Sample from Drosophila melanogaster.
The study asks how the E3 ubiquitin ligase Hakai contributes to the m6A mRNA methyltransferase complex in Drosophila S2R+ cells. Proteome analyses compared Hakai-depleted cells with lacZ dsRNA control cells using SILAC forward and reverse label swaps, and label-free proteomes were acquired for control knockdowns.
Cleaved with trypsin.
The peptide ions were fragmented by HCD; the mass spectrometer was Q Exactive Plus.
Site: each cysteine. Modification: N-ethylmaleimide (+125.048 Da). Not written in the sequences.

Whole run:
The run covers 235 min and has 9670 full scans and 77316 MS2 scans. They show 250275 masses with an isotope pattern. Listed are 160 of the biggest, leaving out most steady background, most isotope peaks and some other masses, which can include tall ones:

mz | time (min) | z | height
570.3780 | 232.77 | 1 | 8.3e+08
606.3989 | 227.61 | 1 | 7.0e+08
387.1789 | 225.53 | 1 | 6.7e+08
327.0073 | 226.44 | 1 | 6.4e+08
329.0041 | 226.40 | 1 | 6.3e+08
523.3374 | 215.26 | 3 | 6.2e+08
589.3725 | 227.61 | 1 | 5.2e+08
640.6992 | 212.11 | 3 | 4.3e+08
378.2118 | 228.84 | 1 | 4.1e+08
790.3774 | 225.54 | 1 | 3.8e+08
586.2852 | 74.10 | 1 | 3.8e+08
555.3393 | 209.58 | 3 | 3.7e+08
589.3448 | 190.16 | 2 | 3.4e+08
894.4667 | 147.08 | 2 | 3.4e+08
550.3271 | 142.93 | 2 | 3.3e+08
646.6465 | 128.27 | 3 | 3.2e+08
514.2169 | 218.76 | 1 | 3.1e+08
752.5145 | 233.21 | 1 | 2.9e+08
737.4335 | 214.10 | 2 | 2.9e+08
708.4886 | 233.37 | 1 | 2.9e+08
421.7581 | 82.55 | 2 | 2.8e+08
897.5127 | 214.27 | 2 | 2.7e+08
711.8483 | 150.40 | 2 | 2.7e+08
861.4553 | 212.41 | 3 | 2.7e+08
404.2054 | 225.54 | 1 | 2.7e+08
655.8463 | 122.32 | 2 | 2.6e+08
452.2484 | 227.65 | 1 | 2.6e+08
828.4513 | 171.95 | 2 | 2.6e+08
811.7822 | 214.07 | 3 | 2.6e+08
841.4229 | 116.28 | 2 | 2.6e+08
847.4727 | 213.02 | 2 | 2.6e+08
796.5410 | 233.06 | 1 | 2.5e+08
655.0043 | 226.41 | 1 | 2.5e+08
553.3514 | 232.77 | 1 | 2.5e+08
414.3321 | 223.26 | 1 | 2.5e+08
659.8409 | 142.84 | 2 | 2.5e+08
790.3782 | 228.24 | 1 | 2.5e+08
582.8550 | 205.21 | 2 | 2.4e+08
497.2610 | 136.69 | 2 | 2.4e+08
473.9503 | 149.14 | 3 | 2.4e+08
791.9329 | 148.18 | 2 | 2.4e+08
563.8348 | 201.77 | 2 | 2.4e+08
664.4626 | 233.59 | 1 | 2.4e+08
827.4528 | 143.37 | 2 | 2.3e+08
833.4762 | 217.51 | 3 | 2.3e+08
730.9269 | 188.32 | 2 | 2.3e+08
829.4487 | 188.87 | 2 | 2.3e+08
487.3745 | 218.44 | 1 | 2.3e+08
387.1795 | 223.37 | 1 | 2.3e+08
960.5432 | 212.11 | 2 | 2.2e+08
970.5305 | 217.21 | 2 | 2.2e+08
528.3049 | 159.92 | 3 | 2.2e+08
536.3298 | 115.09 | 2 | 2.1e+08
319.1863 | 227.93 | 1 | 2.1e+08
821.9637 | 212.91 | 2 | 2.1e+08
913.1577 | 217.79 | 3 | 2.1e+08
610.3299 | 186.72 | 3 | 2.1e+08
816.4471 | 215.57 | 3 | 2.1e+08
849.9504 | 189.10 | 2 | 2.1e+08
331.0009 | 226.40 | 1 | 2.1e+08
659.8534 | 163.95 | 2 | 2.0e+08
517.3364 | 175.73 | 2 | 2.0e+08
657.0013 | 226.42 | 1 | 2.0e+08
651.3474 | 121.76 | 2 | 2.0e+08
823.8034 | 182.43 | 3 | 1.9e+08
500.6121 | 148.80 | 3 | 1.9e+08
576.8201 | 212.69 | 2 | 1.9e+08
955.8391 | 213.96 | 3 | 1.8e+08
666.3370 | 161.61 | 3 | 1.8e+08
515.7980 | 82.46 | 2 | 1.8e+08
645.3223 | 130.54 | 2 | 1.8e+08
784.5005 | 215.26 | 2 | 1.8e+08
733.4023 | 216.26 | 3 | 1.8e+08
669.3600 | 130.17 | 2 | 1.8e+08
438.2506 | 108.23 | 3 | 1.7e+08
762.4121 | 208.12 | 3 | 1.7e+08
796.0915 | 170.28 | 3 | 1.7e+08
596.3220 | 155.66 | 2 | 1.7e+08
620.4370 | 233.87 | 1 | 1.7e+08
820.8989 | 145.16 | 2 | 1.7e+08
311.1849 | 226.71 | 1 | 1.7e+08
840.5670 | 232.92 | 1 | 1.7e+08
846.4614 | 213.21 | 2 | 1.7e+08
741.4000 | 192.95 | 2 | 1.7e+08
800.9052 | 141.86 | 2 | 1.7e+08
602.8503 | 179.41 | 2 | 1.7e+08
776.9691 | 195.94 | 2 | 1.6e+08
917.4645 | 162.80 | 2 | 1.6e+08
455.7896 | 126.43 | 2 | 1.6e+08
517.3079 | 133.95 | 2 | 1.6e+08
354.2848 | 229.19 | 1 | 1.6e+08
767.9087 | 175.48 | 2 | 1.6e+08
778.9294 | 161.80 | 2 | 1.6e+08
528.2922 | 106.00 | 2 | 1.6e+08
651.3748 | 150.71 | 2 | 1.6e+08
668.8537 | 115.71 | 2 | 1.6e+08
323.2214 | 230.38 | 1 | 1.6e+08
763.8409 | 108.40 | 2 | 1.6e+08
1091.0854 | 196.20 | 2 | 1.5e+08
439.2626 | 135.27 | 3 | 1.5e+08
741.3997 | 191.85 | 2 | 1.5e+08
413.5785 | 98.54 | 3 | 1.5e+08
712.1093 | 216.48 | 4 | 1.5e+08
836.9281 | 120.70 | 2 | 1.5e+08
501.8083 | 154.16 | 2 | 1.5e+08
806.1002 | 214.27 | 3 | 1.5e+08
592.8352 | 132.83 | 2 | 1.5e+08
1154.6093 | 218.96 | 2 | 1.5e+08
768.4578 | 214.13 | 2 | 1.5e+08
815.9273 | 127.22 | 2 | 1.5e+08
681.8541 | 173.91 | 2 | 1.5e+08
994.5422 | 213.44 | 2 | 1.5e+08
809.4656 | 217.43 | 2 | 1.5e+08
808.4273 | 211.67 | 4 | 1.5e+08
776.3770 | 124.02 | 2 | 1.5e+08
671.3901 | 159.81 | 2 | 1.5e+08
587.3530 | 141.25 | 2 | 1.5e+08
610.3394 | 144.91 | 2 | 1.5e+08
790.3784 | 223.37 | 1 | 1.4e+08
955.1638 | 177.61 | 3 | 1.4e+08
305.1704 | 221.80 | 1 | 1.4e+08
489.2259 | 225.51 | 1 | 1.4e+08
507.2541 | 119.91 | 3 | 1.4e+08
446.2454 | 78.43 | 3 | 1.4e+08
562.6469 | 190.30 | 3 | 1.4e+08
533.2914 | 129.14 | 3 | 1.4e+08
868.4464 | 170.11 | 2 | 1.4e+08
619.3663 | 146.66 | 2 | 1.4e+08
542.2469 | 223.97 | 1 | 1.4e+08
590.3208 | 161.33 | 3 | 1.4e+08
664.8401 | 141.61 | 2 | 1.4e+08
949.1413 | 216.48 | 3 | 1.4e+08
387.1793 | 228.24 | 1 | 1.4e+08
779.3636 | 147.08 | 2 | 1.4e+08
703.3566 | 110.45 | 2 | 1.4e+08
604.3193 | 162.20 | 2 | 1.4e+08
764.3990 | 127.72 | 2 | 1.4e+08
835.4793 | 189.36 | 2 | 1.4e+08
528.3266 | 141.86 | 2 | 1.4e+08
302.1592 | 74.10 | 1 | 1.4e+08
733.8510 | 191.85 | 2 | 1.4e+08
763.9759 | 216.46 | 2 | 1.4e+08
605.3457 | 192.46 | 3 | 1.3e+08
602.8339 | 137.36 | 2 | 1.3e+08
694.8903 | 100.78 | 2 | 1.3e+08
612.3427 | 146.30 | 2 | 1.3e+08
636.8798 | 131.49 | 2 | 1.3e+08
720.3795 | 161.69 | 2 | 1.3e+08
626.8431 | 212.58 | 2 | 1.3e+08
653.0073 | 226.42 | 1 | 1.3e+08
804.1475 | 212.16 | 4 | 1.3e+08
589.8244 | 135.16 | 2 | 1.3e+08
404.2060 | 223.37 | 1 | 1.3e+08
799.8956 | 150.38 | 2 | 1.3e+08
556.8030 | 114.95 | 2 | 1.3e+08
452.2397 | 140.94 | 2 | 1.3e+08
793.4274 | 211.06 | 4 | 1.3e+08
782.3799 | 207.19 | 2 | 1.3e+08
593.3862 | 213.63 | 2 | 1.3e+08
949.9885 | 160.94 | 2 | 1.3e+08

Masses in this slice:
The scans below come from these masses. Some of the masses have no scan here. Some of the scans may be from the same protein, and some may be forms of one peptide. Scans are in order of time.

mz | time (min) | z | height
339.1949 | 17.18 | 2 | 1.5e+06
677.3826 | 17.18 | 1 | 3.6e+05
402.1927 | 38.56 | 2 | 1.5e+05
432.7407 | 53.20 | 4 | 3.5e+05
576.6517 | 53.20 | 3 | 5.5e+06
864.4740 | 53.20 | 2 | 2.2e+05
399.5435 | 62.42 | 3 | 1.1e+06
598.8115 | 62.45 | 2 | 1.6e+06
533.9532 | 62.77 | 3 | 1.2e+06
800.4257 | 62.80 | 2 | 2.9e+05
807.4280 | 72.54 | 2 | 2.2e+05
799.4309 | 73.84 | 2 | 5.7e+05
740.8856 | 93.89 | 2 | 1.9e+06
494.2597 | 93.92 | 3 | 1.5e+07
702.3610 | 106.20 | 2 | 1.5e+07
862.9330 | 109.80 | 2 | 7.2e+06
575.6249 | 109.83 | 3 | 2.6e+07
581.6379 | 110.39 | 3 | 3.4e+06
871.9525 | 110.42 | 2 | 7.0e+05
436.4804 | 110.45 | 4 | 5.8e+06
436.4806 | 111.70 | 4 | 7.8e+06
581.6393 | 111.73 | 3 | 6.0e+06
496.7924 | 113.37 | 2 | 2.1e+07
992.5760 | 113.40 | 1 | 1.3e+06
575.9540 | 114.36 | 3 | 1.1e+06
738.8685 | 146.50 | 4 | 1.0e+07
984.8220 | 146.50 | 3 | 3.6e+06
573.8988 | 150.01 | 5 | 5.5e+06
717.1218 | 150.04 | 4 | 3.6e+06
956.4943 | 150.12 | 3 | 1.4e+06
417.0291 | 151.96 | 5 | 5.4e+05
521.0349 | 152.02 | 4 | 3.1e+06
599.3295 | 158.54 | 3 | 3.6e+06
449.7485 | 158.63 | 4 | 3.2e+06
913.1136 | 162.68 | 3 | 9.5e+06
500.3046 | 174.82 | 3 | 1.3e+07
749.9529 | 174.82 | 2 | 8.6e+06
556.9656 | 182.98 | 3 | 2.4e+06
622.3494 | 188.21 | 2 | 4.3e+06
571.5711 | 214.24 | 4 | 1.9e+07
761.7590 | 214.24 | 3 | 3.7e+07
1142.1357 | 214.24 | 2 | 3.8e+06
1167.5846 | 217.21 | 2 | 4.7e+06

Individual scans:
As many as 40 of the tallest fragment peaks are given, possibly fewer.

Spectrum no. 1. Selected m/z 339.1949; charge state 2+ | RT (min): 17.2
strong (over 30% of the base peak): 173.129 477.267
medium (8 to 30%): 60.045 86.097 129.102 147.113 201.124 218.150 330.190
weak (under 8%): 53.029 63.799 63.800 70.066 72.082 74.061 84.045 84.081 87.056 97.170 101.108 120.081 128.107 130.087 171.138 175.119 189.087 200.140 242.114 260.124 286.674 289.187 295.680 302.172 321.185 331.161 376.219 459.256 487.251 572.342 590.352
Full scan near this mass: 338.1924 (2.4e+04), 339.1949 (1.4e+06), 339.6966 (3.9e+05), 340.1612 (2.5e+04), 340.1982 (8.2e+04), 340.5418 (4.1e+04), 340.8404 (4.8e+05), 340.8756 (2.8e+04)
Possible sequences:
- SLTSAAK (confident, 99%)
Fragment assignments:
60.045,a1
74.061,imm T
84.081,imm K-NH3
86.097,imm L/I
101.108,imm K
129.102,y1-H2O
130.087,y1-NH3
147.113,y1
173.129,a2
189.087,int TS
200.140,y2-H2O
201.124,b2
218.150,y2
242.114,int TSA-H2O
260.124,int TSA
286.674,y6-H2O(2+)
289.187,y3
295.680,y6(2+)
302.172,b3
330.190,precursor-H2O(2+)
331.161,int TSAA
376.219,y4
459.256,y5-H2O
477.267,y5
572.342,y6-H2O
590.352,y6

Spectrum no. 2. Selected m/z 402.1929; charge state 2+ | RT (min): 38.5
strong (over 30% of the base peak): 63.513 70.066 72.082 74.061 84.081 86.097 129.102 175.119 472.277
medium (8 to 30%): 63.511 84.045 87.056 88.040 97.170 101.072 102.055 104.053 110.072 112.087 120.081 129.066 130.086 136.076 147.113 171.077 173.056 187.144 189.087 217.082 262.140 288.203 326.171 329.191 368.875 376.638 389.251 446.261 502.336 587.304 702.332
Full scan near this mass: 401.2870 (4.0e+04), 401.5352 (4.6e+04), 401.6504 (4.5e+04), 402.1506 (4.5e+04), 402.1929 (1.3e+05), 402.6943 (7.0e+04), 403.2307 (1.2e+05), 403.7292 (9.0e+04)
Possible sequences:
- TDDPLDK (confident, 99%)
Fragment assignments:
70.066,imm P
74.061,a1
84.081,imm K-NH3
86.097,imm L/I
88.040,imm D
129.102,y1-H2O
130.086,y1-NH3
147.113,y1
189.087,a2
217.082,b2
262.140,y2
326.171,int DPL
472.277,y4
587.304,y5
702.332,y6

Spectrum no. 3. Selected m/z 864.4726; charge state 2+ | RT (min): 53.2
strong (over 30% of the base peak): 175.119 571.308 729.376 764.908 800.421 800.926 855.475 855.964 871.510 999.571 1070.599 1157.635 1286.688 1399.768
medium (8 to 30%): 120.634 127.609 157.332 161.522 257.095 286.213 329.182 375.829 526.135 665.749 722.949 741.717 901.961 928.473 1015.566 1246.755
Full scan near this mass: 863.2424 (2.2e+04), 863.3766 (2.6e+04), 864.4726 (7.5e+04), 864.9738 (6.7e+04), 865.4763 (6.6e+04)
Possible sequences:
- KAELESAQAAQAQVKR (confident, 99%)
Fragment assignments:
175.119,y1
329.182,b3
571.308,b5
729.376,b7
764.908,y14(2+)
800.421,y15(2+)
800.926,y15(2+) M+1
855.475,precursor-H2O(2+)
855.964,precursor-NH3(2+)
871.510,y8
928.473,b9
999.571,y9
1070.599,y10
1157.635,y11
1286.688,y12
1399.768,y13

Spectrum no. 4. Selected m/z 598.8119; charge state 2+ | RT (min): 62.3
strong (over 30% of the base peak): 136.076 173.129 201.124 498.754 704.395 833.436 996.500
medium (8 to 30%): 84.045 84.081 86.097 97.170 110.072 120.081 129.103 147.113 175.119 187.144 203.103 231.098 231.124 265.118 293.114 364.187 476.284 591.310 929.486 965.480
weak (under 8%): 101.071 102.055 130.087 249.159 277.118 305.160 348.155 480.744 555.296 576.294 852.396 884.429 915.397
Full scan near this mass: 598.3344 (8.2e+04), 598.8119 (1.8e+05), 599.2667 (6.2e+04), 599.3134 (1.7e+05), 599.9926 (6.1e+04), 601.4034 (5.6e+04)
Possible sequences:
- SLYELDNSKK (confident, 99%)
Fragment assignments:
84.045,imm E-H2O
84.081,imm K-NH3
86.097,imm L/I
102.055,imm E
129.103,y1-H2O
130.087,y1-NH3
136.076,imm Y
147.113,y1
173.129,a2
201.124,b2
265.118,int YE-CO
293.114,int YE
364.187,b3
476.284,y4
498.754,y8(2+)
555.296,y9(2+)
591.310,y5
704.395,y6
833.436,y7
996.500,y8

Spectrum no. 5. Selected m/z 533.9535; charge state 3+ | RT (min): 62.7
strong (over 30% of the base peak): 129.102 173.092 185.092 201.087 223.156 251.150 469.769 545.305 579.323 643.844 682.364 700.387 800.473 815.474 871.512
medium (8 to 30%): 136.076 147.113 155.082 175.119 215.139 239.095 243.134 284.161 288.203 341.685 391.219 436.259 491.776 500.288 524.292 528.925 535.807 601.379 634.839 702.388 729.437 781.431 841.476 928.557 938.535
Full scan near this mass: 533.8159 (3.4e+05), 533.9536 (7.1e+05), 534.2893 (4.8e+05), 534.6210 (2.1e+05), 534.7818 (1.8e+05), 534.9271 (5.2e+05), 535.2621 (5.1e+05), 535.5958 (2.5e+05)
Compared with scan 3, this peptide measures about 128.09 Da lighter. Shared peaks include scan 3's y1 and y8. Shifted by that mass: scan 3's b3 to 201.087 (b2 here).
Possible sequences:
- AELESAQAAQAQVKR (confident, 99%)
Fragment assignments:
173.092,a2
175.119,y1
201.087,b2
215.139,int EL-CO
243.134,int EL
436.259,y8(2+)
491.776,y9-NH3(2+)
500.288,y9(2+)
535.807,y10(2+)
579.323,y11(2+)
601.379,y5
634.839,y12-H2O(2+)
643.844,y12(2+)
700.387,y13(2+)
729.437,y6
800.473,y7
871.512,y8

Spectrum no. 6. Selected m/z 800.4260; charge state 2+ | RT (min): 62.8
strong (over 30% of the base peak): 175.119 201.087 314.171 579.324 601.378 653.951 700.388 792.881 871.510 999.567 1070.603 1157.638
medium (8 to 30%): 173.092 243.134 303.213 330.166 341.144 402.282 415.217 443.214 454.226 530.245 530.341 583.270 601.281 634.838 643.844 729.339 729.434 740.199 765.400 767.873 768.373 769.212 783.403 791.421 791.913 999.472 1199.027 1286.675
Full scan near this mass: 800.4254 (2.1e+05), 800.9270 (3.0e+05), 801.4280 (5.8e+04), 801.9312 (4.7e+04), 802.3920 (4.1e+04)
Same neutral mass as scan 5, in a different charge state and at about the same time. The peaks in common include scan 5's b2, y1, y5, y6, y8, y11(2+), y12(2+) and y13(2+).
Possible sequences:
- AELESAQAAQAQVKR (confident, 99%)
Fragment assignments:
173.092,a2
175.119,y1
201.087,b2
243.134,int EL
303.213,y2
314.171,b3
330.166,int LES
402.282,y3
415.217,a4
443.214,b4
530.245,b5
530.341,y4
579.324,y11(2+)
583.270,b6-H2O
601.281,b6
601.378,y5
634.838,y12-H2O(2+)
643.844,y12(2+)
700.388,y13(2+)
729.339,b7
729.434,y6
791.421,precursor-H2O(2+)
791.913,precursor-NH3(2+)
871.510,y8
999.472,b10
999.567,y9
1070.603,y10
1157.638,y11
1286.675,y12

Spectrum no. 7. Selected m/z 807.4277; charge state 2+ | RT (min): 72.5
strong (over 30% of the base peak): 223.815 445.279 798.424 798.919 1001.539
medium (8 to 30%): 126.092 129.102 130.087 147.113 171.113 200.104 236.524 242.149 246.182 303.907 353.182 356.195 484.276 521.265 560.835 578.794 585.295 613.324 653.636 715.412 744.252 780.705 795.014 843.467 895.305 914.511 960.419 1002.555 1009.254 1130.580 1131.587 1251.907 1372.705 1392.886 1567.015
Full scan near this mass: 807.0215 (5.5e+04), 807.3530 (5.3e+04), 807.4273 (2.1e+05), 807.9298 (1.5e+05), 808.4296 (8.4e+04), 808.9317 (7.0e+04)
Possible sequences:
- (ac)-KAELESAQAAQAQVK (probable, 85%)
- anything else (unlikely, 15%)
Fragment assignments:
129.102,y1-H2O
130.087,y1-NH3
147.113,y1
171.113,b1
200.104,int AQ
242.149,b2
246.182,y2
353.182,b3-H2O
445.279,y4
484.276,b4
521.265,b10(2+)
585.295,b11(2+)
613.324,b5
715.412,y7
798.424,precursor-H2O(2+)
798.919,precursor-NH3(2+)
843.467,y8
914.511,y9
1001.539,y10
1130.580,y11
1131.587,y11 M+1
1372.705,y13

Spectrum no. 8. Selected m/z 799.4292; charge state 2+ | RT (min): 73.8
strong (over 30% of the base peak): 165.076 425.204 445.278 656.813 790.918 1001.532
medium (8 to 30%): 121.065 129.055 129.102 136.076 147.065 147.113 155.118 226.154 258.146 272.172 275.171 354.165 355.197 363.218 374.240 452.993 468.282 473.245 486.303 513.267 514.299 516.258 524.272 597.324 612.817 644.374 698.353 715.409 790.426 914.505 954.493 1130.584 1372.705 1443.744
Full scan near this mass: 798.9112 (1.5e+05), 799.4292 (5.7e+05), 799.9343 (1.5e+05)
Against scan 7, this peptide measures about 16.00 Da lighter. The peaks in common include that scan's y1, y4, y7, y9, y10, y11 and y13. Shifted by that mass, divided by the ion's charge: scan 7's b1 to 155.118, b2 to 226.154, b4 to 468.282, b5 to 597.324, b10(2+) to 513.267.
Possible sequences:
- (+26)-KAELESAQAAQAQVK (likely, 80%)
- (+26)-KAELESAQAAQAVQK (unlikely, 5%)
- anything else (unlikely, 15%)
Fragment assignments, assuming the first:
129.102,y1-H2O
147.113,y1
155.118,b1
226.154,b2
355.197,b3
374.240,y3
445.278,y4
468.282,b4
513.267,b10(2+)
597.324,b5
612.817,b12(2+)
644.374,y6
715.409,y7
790.426,precursor-H2O(2+)
790.918,precursor-NH3(2+)
914.505,y9
954.493,b9
1001.532,y10
1130.584,y11
1372.705,y13
1443.744,y14

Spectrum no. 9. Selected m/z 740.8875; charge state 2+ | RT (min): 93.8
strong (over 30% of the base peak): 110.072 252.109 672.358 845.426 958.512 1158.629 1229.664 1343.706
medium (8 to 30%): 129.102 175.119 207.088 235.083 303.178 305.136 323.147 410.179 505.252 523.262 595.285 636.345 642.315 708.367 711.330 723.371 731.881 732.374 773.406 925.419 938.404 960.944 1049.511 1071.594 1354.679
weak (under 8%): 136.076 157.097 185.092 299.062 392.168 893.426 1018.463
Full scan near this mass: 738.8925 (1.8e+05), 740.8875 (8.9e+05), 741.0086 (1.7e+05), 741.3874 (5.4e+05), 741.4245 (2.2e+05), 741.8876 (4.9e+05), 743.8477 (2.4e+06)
Possible sequences:
- HNASILHLYEGAR (confident, 99%)
Fragment assignments:
110.072,imm H
136.076,imm Y
175.119,y1
235.083,b2-NH3
252.109,b2
303.178,y3
305.136,b3-H2O
323.147,b3
392.168,b4-H2O
410.179,b4
505.252,b5-H2O
523.262,b5
595.285,y5
636.345,b6
672.358,y12(2+)
708.367,y6
731.881,precursor-H2O(2+)
732.374,precursor-NH3(2+)
773.406,b7
845.426,y7
958.512,y8
1071.594,y9
1158.629,y10
1229.664,y11
1343.706,y12

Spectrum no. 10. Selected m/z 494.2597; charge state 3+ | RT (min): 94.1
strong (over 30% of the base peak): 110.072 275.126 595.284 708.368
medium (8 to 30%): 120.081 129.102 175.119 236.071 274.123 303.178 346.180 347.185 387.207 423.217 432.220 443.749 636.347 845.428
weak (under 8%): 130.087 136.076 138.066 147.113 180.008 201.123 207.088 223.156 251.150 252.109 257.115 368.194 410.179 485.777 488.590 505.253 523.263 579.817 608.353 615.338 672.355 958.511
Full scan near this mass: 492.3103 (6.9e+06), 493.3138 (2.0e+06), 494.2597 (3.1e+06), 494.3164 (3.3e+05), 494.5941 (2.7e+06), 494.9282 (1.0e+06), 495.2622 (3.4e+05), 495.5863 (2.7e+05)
The same neutral mass as scan 9, at another charge and at about the same time. Recurring here: scan 9's b6, y1, y3, y5, y6, y7, y8 and y12(2+).
Possible sequences:
- HNASILHLYEGAR (confident, 99%)
Fragment assignments:
110.072,imm H
136.076,imm Y
175.119,y1
201.123,int SI
223.156,int LH-CO
251.150,int LH
252.109,b2
303.178,y3
387.207,b7(2+)
410.179,b4
423.217,y7(2+)
432.220,y4
443.749,b8(2+)
488.590,precursor-NH3(3+)
505.253,b5-H2O
523.263,b5
579.817,y10(2+)
595.284,y5
608.353,a6
615.338,y11(2+)
636.347,b6
672.355,y12(2+)
708.368,y6
845.428,y7
958.511,y8

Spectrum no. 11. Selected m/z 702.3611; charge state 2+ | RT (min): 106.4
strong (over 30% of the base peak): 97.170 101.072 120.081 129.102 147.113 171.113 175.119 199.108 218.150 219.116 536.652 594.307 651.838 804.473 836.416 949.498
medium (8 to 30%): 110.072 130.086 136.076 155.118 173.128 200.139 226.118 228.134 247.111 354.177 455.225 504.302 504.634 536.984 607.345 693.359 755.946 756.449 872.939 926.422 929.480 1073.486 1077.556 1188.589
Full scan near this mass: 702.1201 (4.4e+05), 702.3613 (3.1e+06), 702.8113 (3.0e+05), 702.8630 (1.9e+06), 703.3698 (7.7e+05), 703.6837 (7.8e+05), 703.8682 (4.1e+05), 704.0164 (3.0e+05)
Possible sequences:
- TPQQLNDEFIAK (confident, 99%)
Fragment assignments:
101.072,imm Q
120.081,imm F
129.102,y1-H2O
130.086,y1-NH3
147.113,y1
171.113,a2
199.108,b2
200.139,y2-H2O
218.150,y2
226.118,int PQ
228.134,int LN
354.177,int PQQ
455.225,b4
594.307,y10-H2O(2+)
607.345,y5
651.838,y11(2+)
693.359,precursor-H2O(2+)
836.416,y7
926.422,b8
949.498,y8
1073.486,b9
1077.556,y9
1188.589,y10-NH3

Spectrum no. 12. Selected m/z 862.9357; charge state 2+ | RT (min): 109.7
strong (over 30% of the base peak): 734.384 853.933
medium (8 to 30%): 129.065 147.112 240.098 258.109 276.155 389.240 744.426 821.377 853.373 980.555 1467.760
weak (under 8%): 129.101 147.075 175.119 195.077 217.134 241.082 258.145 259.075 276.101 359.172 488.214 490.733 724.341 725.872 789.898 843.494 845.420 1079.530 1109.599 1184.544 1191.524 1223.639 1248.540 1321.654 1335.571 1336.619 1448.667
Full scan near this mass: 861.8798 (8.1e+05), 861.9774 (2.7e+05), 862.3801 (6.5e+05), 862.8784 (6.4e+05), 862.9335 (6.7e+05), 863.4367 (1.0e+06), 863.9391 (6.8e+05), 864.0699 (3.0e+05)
Possible sequences:
- EQPFNEHVQQVLEK (confident, 99%)
Fragment assignments:
129.101,y1-H2O
147.112,y1
240.098,b2-H2O
241.082,b2-NH3
258.109,b2
258.145,y2-H2O
276.155,y2
359.172,int PFN
389.240,y3
488.214,int PFNE
724.341,int PFNEHV
725.872,y12-NH3(2+)
734.384,y12(2+)
744.426,y6
789.898,y13-NH3(2+)
843.494,y7
853.933,precursor-H2O(2+)
980.555,y8
1109.599,y9
1223.639,y10
1336.619,b11
1467.760,y12

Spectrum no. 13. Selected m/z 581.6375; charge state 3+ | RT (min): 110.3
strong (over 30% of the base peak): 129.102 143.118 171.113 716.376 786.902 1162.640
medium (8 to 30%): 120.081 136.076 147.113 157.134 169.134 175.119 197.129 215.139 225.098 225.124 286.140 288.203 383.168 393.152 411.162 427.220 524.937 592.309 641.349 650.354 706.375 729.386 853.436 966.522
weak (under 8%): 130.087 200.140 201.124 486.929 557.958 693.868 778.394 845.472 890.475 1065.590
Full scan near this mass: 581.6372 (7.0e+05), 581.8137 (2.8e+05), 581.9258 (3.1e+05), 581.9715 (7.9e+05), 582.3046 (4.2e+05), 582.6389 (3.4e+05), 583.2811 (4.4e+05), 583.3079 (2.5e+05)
Possible sequences:
- AVDASHPVIHSCIIR (confident, 99%)
Fragment assignments:
143.118,a2
169.134,int PV-CO
171.113,b2
175.119,y1
197.129,int PV
225.098,int SH
286.140,b3
288.203,y2
411.162,int DASH
427.220,y6(2+)
524.937,y13(3+)
557.958,y14(3+)
641.349,y10-H2O(2+)
650.354,y10(2+)
693.868,y11(2+)
716.376,y5
729.386,y12(2+)
778.394,y13-NH3(2+)
786.902,y13(2+)
853.436,y6
890.475,b9
966.522,y7
1065.590,y8
1162.640,y9

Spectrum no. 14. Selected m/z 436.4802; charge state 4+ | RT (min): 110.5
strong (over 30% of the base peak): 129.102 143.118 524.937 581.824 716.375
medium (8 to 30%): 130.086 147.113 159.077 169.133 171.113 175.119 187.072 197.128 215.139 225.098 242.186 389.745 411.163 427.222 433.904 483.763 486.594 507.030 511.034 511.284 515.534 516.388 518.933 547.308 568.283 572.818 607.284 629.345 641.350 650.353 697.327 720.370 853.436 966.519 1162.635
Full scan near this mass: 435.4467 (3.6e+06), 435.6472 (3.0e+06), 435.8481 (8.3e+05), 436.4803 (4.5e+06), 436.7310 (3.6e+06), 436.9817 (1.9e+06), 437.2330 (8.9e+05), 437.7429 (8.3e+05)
Same neutral mass as scan 13, at another charge and at about the same time. Shared peaks include that scan's y1, y5, y6, y6(2+), y7, y9, y10(2+) and y13(3+).
Possible sequences:
- AVDASHPVIHSCIIR (confident, 99%)
Fragment assignments:
143.118,a2
159.077,int AS
169.133,int PV-CO
171.113,b2
175.119,y1
187.072,int DA
197.128,int PV
225.098,int SH
411.163,int DASH
427.222,y6(2+)
433.904,y10(3+)
483.763,y7(2+)
486.594,y12(3+)
524.937,y13(3+)
572.818,y9-H2O(2+)
581.824,y9(2+)
629.345,y4
641.350,y10-H2O(2+)
650.353,y10(2+)
716.375,y5
853.436,y6
966.519,y7
1162.635,y9

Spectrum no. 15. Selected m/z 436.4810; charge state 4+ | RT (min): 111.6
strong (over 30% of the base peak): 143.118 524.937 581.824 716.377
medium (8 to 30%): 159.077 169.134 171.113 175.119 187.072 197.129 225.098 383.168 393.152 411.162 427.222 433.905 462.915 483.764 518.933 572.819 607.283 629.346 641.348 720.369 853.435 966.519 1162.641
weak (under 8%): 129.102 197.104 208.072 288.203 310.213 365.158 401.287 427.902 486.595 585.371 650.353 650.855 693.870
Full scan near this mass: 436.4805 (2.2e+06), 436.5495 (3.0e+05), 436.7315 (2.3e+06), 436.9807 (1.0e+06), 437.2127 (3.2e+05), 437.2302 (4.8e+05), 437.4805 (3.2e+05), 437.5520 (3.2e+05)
Same precursor as scan 14. Recurring here: scan 14's y7, y7(2+), y9, y9(2+), y10(2+), y10(3+), y12(3+) and y13(3+).
Possible sequences:
- AVDASHPVIHSCIIR (confident, 99%)
Fragment assignments:
143.118,a2
159.077,int AS
169.134,int PV-CO
171.113,b2
175.119,y1
187.072,int DA
197.104,int SH-CO
197.129,int PV
225.098,int SH
288.203,y2
310.213,int PVI
401.287,y3
411.162,int DASH
427.222,y6(2+)
433.905,y10(3+)
462.915,y11(3+)
483.764,y7(2+)
486.595,y12(3+)
524.937,y13(3+)
572.819,y9-H2O(2+)
581.824,y9(2+)
629.346,y4
641.348,y10-H2O(2+)
650.353,y10(2+)
650.855,y10(2+) M+1
693.870,y11(2+)
716.377,y5
853.435,y6
966.519,y7
1162.641,y9

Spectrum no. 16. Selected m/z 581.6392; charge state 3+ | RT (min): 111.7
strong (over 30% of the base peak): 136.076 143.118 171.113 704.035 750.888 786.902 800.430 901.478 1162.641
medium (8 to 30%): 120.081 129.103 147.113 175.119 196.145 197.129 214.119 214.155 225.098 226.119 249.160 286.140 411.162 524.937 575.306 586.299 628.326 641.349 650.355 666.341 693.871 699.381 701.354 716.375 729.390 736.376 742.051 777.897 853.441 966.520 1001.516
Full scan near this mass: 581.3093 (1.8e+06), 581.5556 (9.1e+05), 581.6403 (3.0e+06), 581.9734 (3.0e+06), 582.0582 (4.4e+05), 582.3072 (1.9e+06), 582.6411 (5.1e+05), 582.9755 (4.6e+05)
The same neutral mass as scan 15, at another charge and at about the same time. The peaks in common include scan 15's y1, y5, y6, y7, y9, y10(2+), y11(2+) and y13(3+).
Possible sequences:
- AVDASHPVIHSCIIR (confident, 99%)
Fragment assignments:
143.118,a2
171.113,b2
175.119,y1
197.129,int PV
225.098,int SH
286.140,b3
411.162,int DASH
524.937,y13(3+)
641.349,y10-H2O(2+)
650.355,y10(2+)
693.871,y11(2+)
716.375,y5
729.390,y12(2+)
777.897,y13-H2O(2+)
786.902,y13(2+)
853.441,y6
966.520,y7
1162.641,y9

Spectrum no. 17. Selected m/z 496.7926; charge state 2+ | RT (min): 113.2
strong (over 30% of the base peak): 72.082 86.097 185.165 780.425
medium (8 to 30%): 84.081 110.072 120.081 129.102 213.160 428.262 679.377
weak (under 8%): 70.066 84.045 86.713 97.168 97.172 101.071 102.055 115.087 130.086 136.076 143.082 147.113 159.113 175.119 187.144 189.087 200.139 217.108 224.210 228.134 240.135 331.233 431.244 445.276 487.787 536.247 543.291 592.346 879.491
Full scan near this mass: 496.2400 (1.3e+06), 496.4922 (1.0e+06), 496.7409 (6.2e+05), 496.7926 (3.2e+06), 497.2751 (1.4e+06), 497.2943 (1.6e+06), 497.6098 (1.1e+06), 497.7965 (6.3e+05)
Possible sequences:
- LVTSFNLAK (confident, 99%)
Fragment assignments:
72.082,imm V
84.081,imm K-NH3
86.097,imm L/I
120.081,imm F
129.102,y1-H2O
130.086,y1-NH3
147.113,y1
185.165,a2
189.087,int TS
200.139,y2-H2O
213.160,b2
228.134,int NL
331.233,y3
431.244,y8-H2O(2+)
445.276,y4
487.787,precursor-H2O(2+)
592.346,y5
679.377,y6
780.425,y7
879.491,y8

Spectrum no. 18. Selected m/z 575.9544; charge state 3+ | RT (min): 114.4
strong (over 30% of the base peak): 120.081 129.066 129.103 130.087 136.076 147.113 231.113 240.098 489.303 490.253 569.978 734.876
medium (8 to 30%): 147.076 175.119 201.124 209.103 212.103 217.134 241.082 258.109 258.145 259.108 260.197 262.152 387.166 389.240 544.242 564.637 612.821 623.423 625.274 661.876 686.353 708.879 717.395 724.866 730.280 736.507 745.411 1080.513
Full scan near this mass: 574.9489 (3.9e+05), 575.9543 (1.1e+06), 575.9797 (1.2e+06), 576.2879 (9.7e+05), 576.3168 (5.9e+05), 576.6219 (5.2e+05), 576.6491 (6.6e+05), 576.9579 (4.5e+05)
Possible sequences:
- EQPFNEHVQQ(deam)VLEK (possible, 50%)
- EQPFNEHVQ(deam)QVLEK (possible, 40%)
Fragment assignments, assuming the first:
120.081,imm F
129.103,y1-H2O
130.087,y1-NH3
147.113,y1
240.098,b2-H2O
241.082,b2-NH3
258.109,b2
258.145,y2-H2O
389.240,y3
490.253,y12(3+)
612.821,y10(2+)
625.274,int PFNEH
686.353,y11(2+)
734.876,y12(2+)
745.411,y6

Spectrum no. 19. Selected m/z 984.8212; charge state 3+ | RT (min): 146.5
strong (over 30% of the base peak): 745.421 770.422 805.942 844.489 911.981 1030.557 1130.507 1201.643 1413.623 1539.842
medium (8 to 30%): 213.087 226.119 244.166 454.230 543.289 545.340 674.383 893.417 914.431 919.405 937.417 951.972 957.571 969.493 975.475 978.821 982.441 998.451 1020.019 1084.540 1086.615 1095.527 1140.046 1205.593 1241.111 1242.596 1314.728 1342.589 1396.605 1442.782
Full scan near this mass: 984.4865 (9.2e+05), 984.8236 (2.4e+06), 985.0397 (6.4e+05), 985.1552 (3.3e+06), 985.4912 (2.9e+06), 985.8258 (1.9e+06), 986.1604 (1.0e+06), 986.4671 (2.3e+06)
Possible sequences:
- SKQQANQETDPDAPQLDELVAEKLER (confident, 99%)
Fragment assignments:
213.087,int DP
226.119,int PQ
454.230,int PQLD
543.289,b5
545.340,y4
674.383,y5
745.421,y6
770.422,y13(2+)
805.942,y14(2+)
844.489,y7
911.981,y16(2+)
914.431,b8
957.571,y8
969.493,y17(2+)
978.821,precursor-H2O(3+)
998.451,b18(2+)
1020.019,y18(2+)
1084.540,y19(2+)
1086.615,y9
1095.527,b20-H2O(2+)
1130.507,b10
1140.046,b21(2+)
1201.643,y10
1205.593,y21(2+)
1241.111,y22(2+)
1314.728,y11
1342.589,b12
1396.605,b13-NH3
1413.623,b13
1442.782,y12
1539.842,y13

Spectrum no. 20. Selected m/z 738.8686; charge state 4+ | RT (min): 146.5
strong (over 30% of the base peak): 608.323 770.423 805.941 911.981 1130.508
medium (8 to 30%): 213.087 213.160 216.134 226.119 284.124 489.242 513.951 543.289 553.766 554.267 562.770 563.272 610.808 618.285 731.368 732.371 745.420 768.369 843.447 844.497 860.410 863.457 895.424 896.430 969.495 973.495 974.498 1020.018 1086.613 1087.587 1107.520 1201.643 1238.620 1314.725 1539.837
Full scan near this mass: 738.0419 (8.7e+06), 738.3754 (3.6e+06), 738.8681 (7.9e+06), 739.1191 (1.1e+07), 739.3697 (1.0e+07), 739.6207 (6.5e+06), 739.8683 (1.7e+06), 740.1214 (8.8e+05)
Same neutral mass as scan 19, at another charge and at about the same time. Recurring here: scan 19's y10, y11, y13, y13(2+), y14(2+), y16(2+), y17(2+) and y18(2+).
Possible sequences:
- SKQQANQETDPDAPQLDELVAEKLER (confident, 99%)
Fragment assignments:
213.087,int DP
213.160,int LV
216.134,b2
226.119,int PQ
284.124,int PDA
513.951,y13(3+)
543.289,b5
608.323,y16(3+)
745.420,y6
768.369,b7-NH3
770.423,y13(2+)
805.941,y14(2+)
844.497,y7
863.457,y15(2+)
896.430,b8-H2O
911.981,y16(2+)
969.495,y17(2+)
1020.018,y18(2+)
1086.613,y9
1130.508,b10
1201.643,y10
1314.725,y11
1539.837,y13

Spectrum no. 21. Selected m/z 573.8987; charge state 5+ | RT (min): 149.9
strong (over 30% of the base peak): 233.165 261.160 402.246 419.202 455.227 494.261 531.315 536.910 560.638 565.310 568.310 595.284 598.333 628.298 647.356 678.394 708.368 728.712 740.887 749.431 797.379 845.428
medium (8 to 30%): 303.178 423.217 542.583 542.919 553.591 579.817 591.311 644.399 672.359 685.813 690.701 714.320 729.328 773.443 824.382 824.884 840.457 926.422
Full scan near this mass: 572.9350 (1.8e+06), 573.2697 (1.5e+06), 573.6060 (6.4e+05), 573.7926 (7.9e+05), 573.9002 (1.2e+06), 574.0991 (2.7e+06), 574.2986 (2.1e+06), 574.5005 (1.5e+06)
Against scan 9, this peptide measures about 1384.70 Da heavier. Recurring here: scan 9's y3, y5, y6, y7 and y12(2+).
Possible sequences:
- TPQQLNDEFIAKHNASILHLYEGAR (confident, 99%)
Fragment assignments:
233.165,int FI-CO
261.160,int FI
303.178,y3
423.217,y7(2+)
455.227,b4
494.261,y13(3+)
560.638,y15(3+)
568.310,b5
579.817,y10(2+)
595.284,y5
598.333,y16(3+)
647.356,y17(3+)
672.359,y12(2+)
708.368,y6
728.712,y19(3+)
740.887,y13(2+)
797.379,b7
840.457,y15(2+)
845.428,y7
926.422,b8

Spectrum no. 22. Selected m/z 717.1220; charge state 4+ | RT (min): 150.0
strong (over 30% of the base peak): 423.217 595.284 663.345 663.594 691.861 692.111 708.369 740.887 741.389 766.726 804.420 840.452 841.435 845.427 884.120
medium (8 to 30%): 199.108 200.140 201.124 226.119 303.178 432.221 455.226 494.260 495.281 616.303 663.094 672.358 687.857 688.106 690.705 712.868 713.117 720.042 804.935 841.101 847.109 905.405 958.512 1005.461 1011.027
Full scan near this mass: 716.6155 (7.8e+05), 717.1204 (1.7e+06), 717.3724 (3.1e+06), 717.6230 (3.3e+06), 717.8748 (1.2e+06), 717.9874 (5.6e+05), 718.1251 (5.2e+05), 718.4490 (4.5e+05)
Same neutral mass as scan 21, in a different charge state and at about the same time. Recurring here: scan 21's y5, y6, y7, y7(2+), y12(2+), y13(2+), y13(3+) and y15(2+).
Possible sequences:
- TPQQLNDEFIAKHNASILHLYEGAR (confident, 99%)
Fragment assignments:
199.108,b2
200.140,int AK
201.124,int SI
226.119,int PQ
303.178,y3
423.217,y7(2+)
432.221,y4
455.226,b4
494.260,y13(3+)
595.284,y5
672.358,y12(2+)
691.861,y24(4+)
692.111,y24(4+) M+1
708.369,y6
712.868,precursor-NH3(4+)
713.117,precursor-NH3(4+) M+1
720.042,b19(3+)
740.887,y13(2+)
741.389,y13(2+) M+1
766.726,y20(3+)
804.420,y21(3+)
804.935,y14(2+)
840.452,y15(2+)
845.427,y7
847.109,y22(3+)
958.512,y8
1011.027,b18(2+)

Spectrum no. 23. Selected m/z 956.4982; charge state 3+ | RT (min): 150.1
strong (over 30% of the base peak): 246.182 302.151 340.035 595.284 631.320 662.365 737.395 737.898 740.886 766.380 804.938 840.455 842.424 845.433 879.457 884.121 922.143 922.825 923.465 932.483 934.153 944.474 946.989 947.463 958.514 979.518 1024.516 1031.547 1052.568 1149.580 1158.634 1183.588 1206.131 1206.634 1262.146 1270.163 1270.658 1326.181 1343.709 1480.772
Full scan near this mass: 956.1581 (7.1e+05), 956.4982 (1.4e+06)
Possible sequences:
- TPQQLNDEFIAKHNASILHLYEGAR as its M+2 isotope (probable, 90%)
Fragment assignments:
595.284,y5
740.886,y13(2+)
804.938,y14(2+)
840.455,y15(2+)
845.433,y7
922.143,y24(3+)
958.514,y8
1149.580,y20(2+)
1158.634,y10
1206.131,y21(2+)
1206.634,y21(2+) M+1
1270.163,y22(2+)
1270.658,y22(2+) M+1
1343.709,y12
1480.772,y13

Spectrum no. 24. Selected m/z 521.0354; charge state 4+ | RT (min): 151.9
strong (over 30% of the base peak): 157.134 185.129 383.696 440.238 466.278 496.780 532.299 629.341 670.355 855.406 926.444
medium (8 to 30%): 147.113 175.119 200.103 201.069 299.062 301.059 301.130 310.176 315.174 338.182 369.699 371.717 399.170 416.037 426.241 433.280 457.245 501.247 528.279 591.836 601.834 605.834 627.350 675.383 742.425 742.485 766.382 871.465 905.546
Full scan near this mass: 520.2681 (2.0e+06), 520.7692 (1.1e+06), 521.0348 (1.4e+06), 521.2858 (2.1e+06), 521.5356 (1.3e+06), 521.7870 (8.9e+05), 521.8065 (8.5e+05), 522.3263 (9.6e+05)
Possible sequences:
- ERIETHLLAFELYYRK (confident, 99%)
Fragment assignments:
147.113,y1
157.134,int LA-CO
185.129,int LA
315.174,y4(2+)
371.717,y5(2+)
383.696,b6(2+)
440.238,b7(2+)
466.278,y3
496.780,b8(2+)
528.279,b4
532.299,b9(2+)
601.834,y9(2+)
605.834,b10(2+)
629.341,y4
670.355,b11(2+)
742.425,y5
766.382,b6
871.465,y6

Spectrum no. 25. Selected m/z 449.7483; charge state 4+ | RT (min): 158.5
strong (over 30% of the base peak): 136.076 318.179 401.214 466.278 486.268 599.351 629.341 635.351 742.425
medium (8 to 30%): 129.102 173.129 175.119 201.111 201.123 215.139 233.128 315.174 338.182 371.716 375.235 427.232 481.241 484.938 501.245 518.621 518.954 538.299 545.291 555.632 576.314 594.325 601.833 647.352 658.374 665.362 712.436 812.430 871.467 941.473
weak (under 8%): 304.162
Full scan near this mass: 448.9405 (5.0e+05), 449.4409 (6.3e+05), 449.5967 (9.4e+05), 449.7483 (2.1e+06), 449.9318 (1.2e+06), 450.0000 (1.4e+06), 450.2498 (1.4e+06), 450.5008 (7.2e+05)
Against scan 24, this peptide measures about 285.15 Da lighter. Shared peaks include that scan's y3, y4, y4(2+), y5, y5(2+), y6 and y9(2+). Moved by the same mass: scan 24's b6 to 481.241 (b4 here).
Possible sequences:
- IETHLLAFELYYRK (confident, 99%)
Fragment assignments:
129.102,y1-H2O
136.076,imm Y
215.139,a2
315.174,y4(2+)
371.716,y5(2+)
427.232,y6-H2O(2+)
466.278,y3
481.241,b4
484.938,y11(3+)
518.621,y12(3+)
518.954,y12(3+) M+1
545.291,y8(2+)
576.314,b5-H2O
594.325,b5
601.833,y9(2+)
629.341,y4
658.374,y10(2+)
742.425,y5
871.467,y6
Likely also present: TRLDILPYLSR/3 at m/z 449.60, with y1 175.119, y3 375.235, b4 486.268, y4 538.299, b5 599.351, y5 635.351, b6 712.436

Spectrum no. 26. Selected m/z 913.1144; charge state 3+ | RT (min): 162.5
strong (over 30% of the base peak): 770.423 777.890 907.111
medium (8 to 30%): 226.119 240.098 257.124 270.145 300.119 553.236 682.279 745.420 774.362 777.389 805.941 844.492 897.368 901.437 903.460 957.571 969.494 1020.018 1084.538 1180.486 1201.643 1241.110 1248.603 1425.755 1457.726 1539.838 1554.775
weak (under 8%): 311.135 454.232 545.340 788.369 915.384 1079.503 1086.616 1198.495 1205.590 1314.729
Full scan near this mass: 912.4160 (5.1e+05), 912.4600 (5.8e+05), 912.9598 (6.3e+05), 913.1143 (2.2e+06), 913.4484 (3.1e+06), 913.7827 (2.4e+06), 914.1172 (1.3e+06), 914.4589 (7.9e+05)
Compared with scan 19, the neutral mass is about 215.12 Da lighter. Recurring here: that scan's y13, y13(2+), y14(2+), y17(2+), y18(2+), y19(2+), y21(2+) and y22(2+). Shifted by that mass: that scan's b10 to 915.384 (b8 here), b13 to 1198.495 (b11 here).
Possible sequences:
- QQANQETDPDAPQLDELVAEKLER (confident, 99%)
Fragment assignments:
226.119,int PQ
240.098,b2-NH3
257.124,b2
311.135,b3-NH3
454.232,int PQLD
545.340,y4
553.236,b5-NH3
682.279,b6-NH3
745.420,y6
770.423,y13(2+)
805.941,y14(2+)
844.492,y7
897.368,b8-H2O
903.460,y16-NH3(2+)
907.111,precursor-H2O(3+)
915.384,b8
957.571,y8
969.494,y17(2+)
1020.018,y18(2+)
1084.538,y19(2+)
1086.616,y9
1180.486,b11-H2O
1198.495,b11
1201.643,y10
1205.590,y21(2+)
1241.110,y22(2+)
1314.729,y11
1425.755,y12-NH3
1539.838,y13

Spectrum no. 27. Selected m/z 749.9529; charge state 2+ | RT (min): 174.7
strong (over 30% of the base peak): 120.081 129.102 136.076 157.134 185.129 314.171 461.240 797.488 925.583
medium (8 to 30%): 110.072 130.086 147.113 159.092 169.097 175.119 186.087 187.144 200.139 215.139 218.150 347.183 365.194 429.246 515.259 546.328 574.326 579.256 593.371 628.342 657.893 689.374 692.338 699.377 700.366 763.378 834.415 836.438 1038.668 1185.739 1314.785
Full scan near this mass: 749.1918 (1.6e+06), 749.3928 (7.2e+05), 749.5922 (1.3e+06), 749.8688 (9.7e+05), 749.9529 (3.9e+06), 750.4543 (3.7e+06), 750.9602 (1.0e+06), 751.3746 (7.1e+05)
Possible sequences:
- AIEFLKPLQQLAK (confident, 99%)
Fragment assignments:
120.081,imm F
129.102,y1-H2O
130.086,y1-NH3
147.113,y1
157.134,a2
185.129,b2
200.139,y2-H2O
218.150,y2
314.171,b3
461.240,b4
546.328,a5
574.326,b5
593.371,y10(2+)
657.893,y11(2+)
797.488,y7
925.583,y8
1038.668,y9
1185.739,y10
1314.785,y11

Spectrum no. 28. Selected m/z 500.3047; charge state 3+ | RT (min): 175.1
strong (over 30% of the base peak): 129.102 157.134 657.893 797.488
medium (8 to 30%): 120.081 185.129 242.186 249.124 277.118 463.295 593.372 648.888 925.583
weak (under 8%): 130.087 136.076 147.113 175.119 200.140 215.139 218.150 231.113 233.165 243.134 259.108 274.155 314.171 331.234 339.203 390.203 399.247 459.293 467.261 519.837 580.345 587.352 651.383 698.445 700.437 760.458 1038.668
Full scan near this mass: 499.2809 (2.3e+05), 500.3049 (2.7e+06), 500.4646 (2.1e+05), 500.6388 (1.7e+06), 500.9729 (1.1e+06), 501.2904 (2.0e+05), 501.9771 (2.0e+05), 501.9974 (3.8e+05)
The same neutral mass as scan 27, in a different charge state and at about the same time. Recurring here: that scan's b3, y1, y2, y7, y8, y9, y10(2+) and y11(2+).
Possible sequences:
- AIEFLKPLQQLAK (confident, 99%)
Fragment assignments:
120.081,imm F
129.102,y1-H2O
130.087,y1-NH3
147.113,y1
157.134,a2
185.129,b2
200.140,y2-H2O
215.139,int IE-CO
218.150,y2
242.186,int LK
243.134,int IE
249.124,int EF-CO
259.108,int EF-H2O
277.118,int EF
314.171,b3
331.234,y3
339.203,int PLQ
390.203,int IEF
399.247,y7(2+)
459.293,y4
463.295,y8(2+)
467.261,int PLQQ
519.837,y9(2+)
580.345,int PLQQL
587.352,y5
593.372,y10(2+)
648.888,y11-H2O(2+)
651.383,int PLQQLA
657.893,y11(2+)
700.437,y6
797.488,y7
925.583,y8
1038.668,y9

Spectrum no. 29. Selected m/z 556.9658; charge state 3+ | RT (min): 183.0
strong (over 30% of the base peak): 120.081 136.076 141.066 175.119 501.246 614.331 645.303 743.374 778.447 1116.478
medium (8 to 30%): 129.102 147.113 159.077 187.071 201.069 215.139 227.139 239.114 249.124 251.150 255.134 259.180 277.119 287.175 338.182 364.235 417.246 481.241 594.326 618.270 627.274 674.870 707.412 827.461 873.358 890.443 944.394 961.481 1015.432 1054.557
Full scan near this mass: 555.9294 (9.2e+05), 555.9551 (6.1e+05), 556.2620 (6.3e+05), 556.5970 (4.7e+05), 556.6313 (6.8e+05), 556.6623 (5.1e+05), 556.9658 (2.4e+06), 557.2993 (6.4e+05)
Possible sequences:
- IETHLLAFELYYR as its M+1 isotope (confident, 99%)
Fragment assignments:
120.081,imm F
136.076,imm Y
175.119,y1
215.139,a2
239.114,int TH
249.124,int FE-CO
251.150,int HL
277.119,int FE
338.182,y2
364.235,int HLL
481.241,b4
501.246,y3
594.326,b5
614.331,y4
707.412,b6
743.374,y5
778.447,b7
890.443,y6
961.481,y7
1054.557,b9

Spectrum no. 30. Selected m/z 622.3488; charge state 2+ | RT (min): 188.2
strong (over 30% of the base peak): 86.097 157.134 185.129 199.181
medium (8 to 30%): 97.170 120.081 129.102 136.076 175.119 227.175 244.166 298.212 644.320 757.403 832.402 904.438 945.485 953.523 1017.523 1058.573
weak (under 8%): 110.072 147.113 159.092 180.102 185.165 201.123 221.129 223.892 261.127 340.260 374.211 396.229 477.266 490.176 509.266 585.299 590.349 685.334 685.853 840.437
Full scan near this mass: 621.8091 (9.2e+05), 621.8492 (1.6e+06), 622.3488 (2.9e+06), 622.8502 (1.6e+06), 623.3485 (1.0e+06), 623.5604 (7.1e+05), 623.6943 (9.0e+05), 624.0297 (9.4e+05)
Possible sequences:
- LLLM(ox)LQCIR (confident, 99%)
Fragment assignments:
86.097,imm L/I
175.119,y1
199.181,a2
227.175,b2
261.127,int LM(ox)
340.260,b3
374.211,int LLM(ox)
477.266,y7-CH4SO(2+)
509.266,y7(2+)
590.349,precursor-CH4SO(2+)
644.320,y4
757.403,y5
840.437,y6-CH4SO
904.438,y6
953.523,y7-CH4SO
1017.523,y7

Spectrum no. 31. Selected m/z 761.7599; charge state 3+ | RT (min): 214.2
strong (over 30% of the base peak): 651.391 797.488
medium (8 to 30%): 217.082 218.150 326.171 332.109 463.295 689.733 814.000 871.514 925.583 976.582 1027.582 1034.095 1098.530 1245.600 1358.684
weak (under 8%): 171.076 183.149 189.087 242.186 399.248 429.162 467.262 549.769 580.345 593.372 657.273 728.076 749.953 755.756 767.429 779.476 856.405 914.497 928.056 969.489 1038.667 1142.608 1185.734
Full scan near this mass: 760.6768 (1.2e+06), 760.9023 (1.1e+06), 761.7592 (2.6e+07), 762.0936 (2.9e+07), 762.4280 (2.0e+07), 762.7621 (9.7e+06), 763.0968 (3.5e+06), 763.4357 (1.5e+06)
Compared with scan 28, the neutral mass is about 784.37 Da heavier. Recurring here: scan 28's y2, y7, y7(2+), y8, y8(2+), y9 and y10(2+). Shifted by that mass: that scan's b2 to 969.489 (b9 here), b3 to 1098.530 (b10 here).
Possible sequences:
- TDDPLDKAIEFLKPLQQLAK (confident, 99%)
Fragment assignments:
189.087,a2
217.082,b2
218.150,y2
242.186,int LK
326.171,int DPL
332.109,b3
399.248,y7(2+)
429.162,b4
463.295,y8(2+)
467.262,int PLQQ
549.769,b10(2+)
580.345,int PLQQL
593.372,y10(2+)
651.391,y17(3+)
657.273,b6
689.733,y18(3+)
728.076,y19(3+)
749.953,y13(2+)
755.756,precursor-H2O(3+)
797.488,y7
814.000,y14(2+)
856.405,b8
871.514,y15(2+)
925.583,y8
928.056,y16(2+)
969.489,b9
976.582,y17(2+)
1034.095,y18(2+)
1038.667,y9
1098.530,b10
1185.734,y10
1245.600,b11
1358.684,b12

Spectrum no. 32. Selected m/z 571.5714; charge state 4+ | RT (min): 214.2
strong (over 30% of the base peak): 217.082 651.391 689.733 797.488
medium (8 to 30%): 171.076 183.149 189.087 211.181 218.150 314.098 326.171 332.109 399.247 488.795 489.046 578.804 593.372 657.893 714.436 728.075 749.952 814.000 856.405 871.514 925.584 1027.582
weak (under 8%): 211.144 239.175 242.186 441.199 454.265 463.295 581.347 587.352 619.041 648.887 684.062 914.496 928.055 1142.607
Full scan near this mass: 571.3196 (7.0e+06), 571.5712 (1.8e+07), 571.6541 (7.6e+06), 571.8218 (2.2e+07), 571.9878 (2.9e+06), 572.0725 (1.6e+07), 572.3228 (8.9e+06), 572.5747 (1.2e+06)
The same neutral mass as scan 31, at another charge and at about the same time. Recurring here: scan 31's y10(2+), y13(2+), y14(2+), y15(2+), y16(2+), y17(3+), y18(3+) and y19(3+).
Possible sequences:
- TDDPLDKAIEFLKPLQQLAK (confident, 99%)
Fragment assignments:
183.149,int PL-CO
189.087,a2
211.144,int PL
217.082,b2
218.150,y2
242.186,int LK
314.098,b3-H2O
326.171,int DPL
332.109,b3
399.247,y7(2+)
441.199,int DDPL
454.265,int PLDK
463.295,y8(2+)
488.795,y17(4+)
489.046,y17(4+) M+1
581.347,y15(3+)
587.352,y5
593.372,y10(2+)
619.041,y16(3+)
648.887,y11-H2O(2+)
651.391,y17(3+)
657.893,y11(2+)
689.733,y18(3+)
714.436,y12(2+)
728.075,y19(3+)
749.952,y13(2+)
797.488,y7
814.000,y14(2+)
856.405,b8
871.514,y15(2+)
925.584,y8
928.055,y16(2+)

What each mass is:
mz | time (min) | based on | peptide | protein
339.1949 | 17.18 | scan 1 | SLTSAAK | Naa15-16
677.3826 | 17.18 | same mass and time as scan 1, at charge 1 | SLTSAAK | Naa15-16
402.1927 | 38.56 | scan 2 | TDDPLDK | Naa15-16
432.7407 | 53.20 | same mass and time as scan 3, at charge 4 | KAELESAQAAQAQVKR | Naa15-16
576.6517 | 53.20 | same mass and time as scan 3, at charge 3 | KAELESAQAAQAQVKR | Naa15-16
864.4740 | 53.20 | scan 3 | KAELESAQAAQAQVKR | Naa15-16
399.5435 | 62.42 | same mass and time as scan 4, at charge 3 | SLYELDNSKK | Naa15-16
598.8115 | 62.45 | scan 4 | SLYELDNSKK | Naa15-16
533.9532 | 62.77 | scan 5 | AELESAQAAQAQVKR | Naa15-16
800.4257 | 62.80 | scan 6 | AELESAQAAQAQVKR | Naa15-16
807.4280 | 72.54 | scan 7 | (ac)-KAELESAQAAQAQVK | Naa15-16
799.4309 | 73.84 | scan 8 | (+26)-KAELESAQAAQAQVK (uncertain) | Naa15-16, if the peptide is right
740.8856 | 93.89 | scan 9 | HNASILHLYEGAR | Naa15-16
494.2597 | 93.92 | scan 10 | HNASILHLYEGAR | Naa15-16
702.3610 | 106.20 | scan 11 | TPQQLNDEFIAK | Naa15-16
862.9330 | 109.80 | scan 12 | EQPFNEHVQQVLEK | Naa15-16
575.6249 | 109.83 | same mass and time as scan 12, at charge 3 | EQPFNEHVQQVLEK | Naa15-16
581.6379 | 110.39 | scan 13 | AVDASHPVIHSCIIR | Naa15-16
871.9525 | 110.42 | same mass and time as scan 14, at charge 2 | AVDASHPVIHSCIIR | Naa15-16
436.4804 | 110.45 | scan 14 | AVDASHPVIHSCIIR | Naa15-16
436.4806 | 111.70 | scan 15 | AVDASHPVIHSCIIR | Naa15-16
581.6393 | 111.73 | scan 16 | AVDASHPVIHSCIIR | Naa15-16
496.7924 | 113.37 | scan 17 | LVTSFNLAK | Naa15-16
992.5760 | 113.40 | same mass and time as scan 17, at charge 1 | LVTSFNLAK | Naa15-16
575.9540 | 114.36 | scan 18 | EQPFNEHVQQ(deam)VLEK (site uncertain) | Naa15-16
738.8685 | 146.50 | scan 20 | SKQQANQETDPDAPQLDELVAEKLER | Naa15-16
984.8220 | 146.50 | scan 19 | SKQQANQETDPDAPQLDELVAEKLER | Naa15-16
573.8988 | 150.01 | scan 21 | TPQQLNDEFIAKHNASILHLYEGAR | Naa15-16
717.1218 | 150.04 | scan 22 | TPQQLNDEFIAKHNASILHLYEGAR | Naa15-16
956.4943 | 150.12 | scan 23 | TPQQLNDEFIAKHNASILHLYEGAR as its M+2 isotope | Naa15-16
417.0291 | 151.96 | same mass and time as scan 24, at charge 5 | ERIETHLLAFELYYRK | Naa15-16
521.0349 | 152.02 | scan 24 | ERIETHLLAFELYYRK | Naa15-16
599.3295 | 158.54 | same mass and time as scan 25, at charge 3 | IETHLLAFELYYRK | Naa15-16
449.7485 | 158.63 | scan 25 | IETHLLAFELYYRK | Naa15-16
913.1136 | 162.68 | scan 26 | QQANQETDPDAPQLDELVAEKLER | Naa15-16
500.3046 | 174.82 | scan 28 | AIEFLKPLQQLAK | Naa15-16
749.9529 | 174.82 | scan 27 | AIEFLKPLQQLAK | Naa15-16
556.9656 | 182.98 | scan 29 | IETHLLAFELYYR as its M+1 isotope | Naa15-16
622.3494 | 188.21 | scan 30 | LLLM(ox)LQCIR | Naa15-16
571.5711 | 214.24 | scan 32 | TDDPLDKAIEFLKPLQQLAK | Naa15-16
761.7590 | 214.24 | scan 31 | TDDPLDKAIEFLKPLQQLAK | Naa15-16
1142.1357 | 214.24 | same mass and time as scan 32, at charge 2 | TDDPLDKAIEFLKPLQQLAK | Naa15-16
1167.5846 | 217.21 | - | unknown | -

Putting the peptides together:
- Scans 1, 2, 3, 4, 5, 6, 7, 9, 10, 11, 12, 13, 14, 15, 16, 17, 18, 19, 20, 21, 22, 23, 24, 25, 26, 27, 28, 29, 30, 31 and 32: 20 peptides of N(Alpha)-acetyltransferase 15/16, isoform A (Naa15-16, Q9VWI2). These scans cover residues 608-623, 629-690, 693-701, 705-719, 723-743, 753-787 and 793-801 of its 890 residues. Scan 8 may belong here too.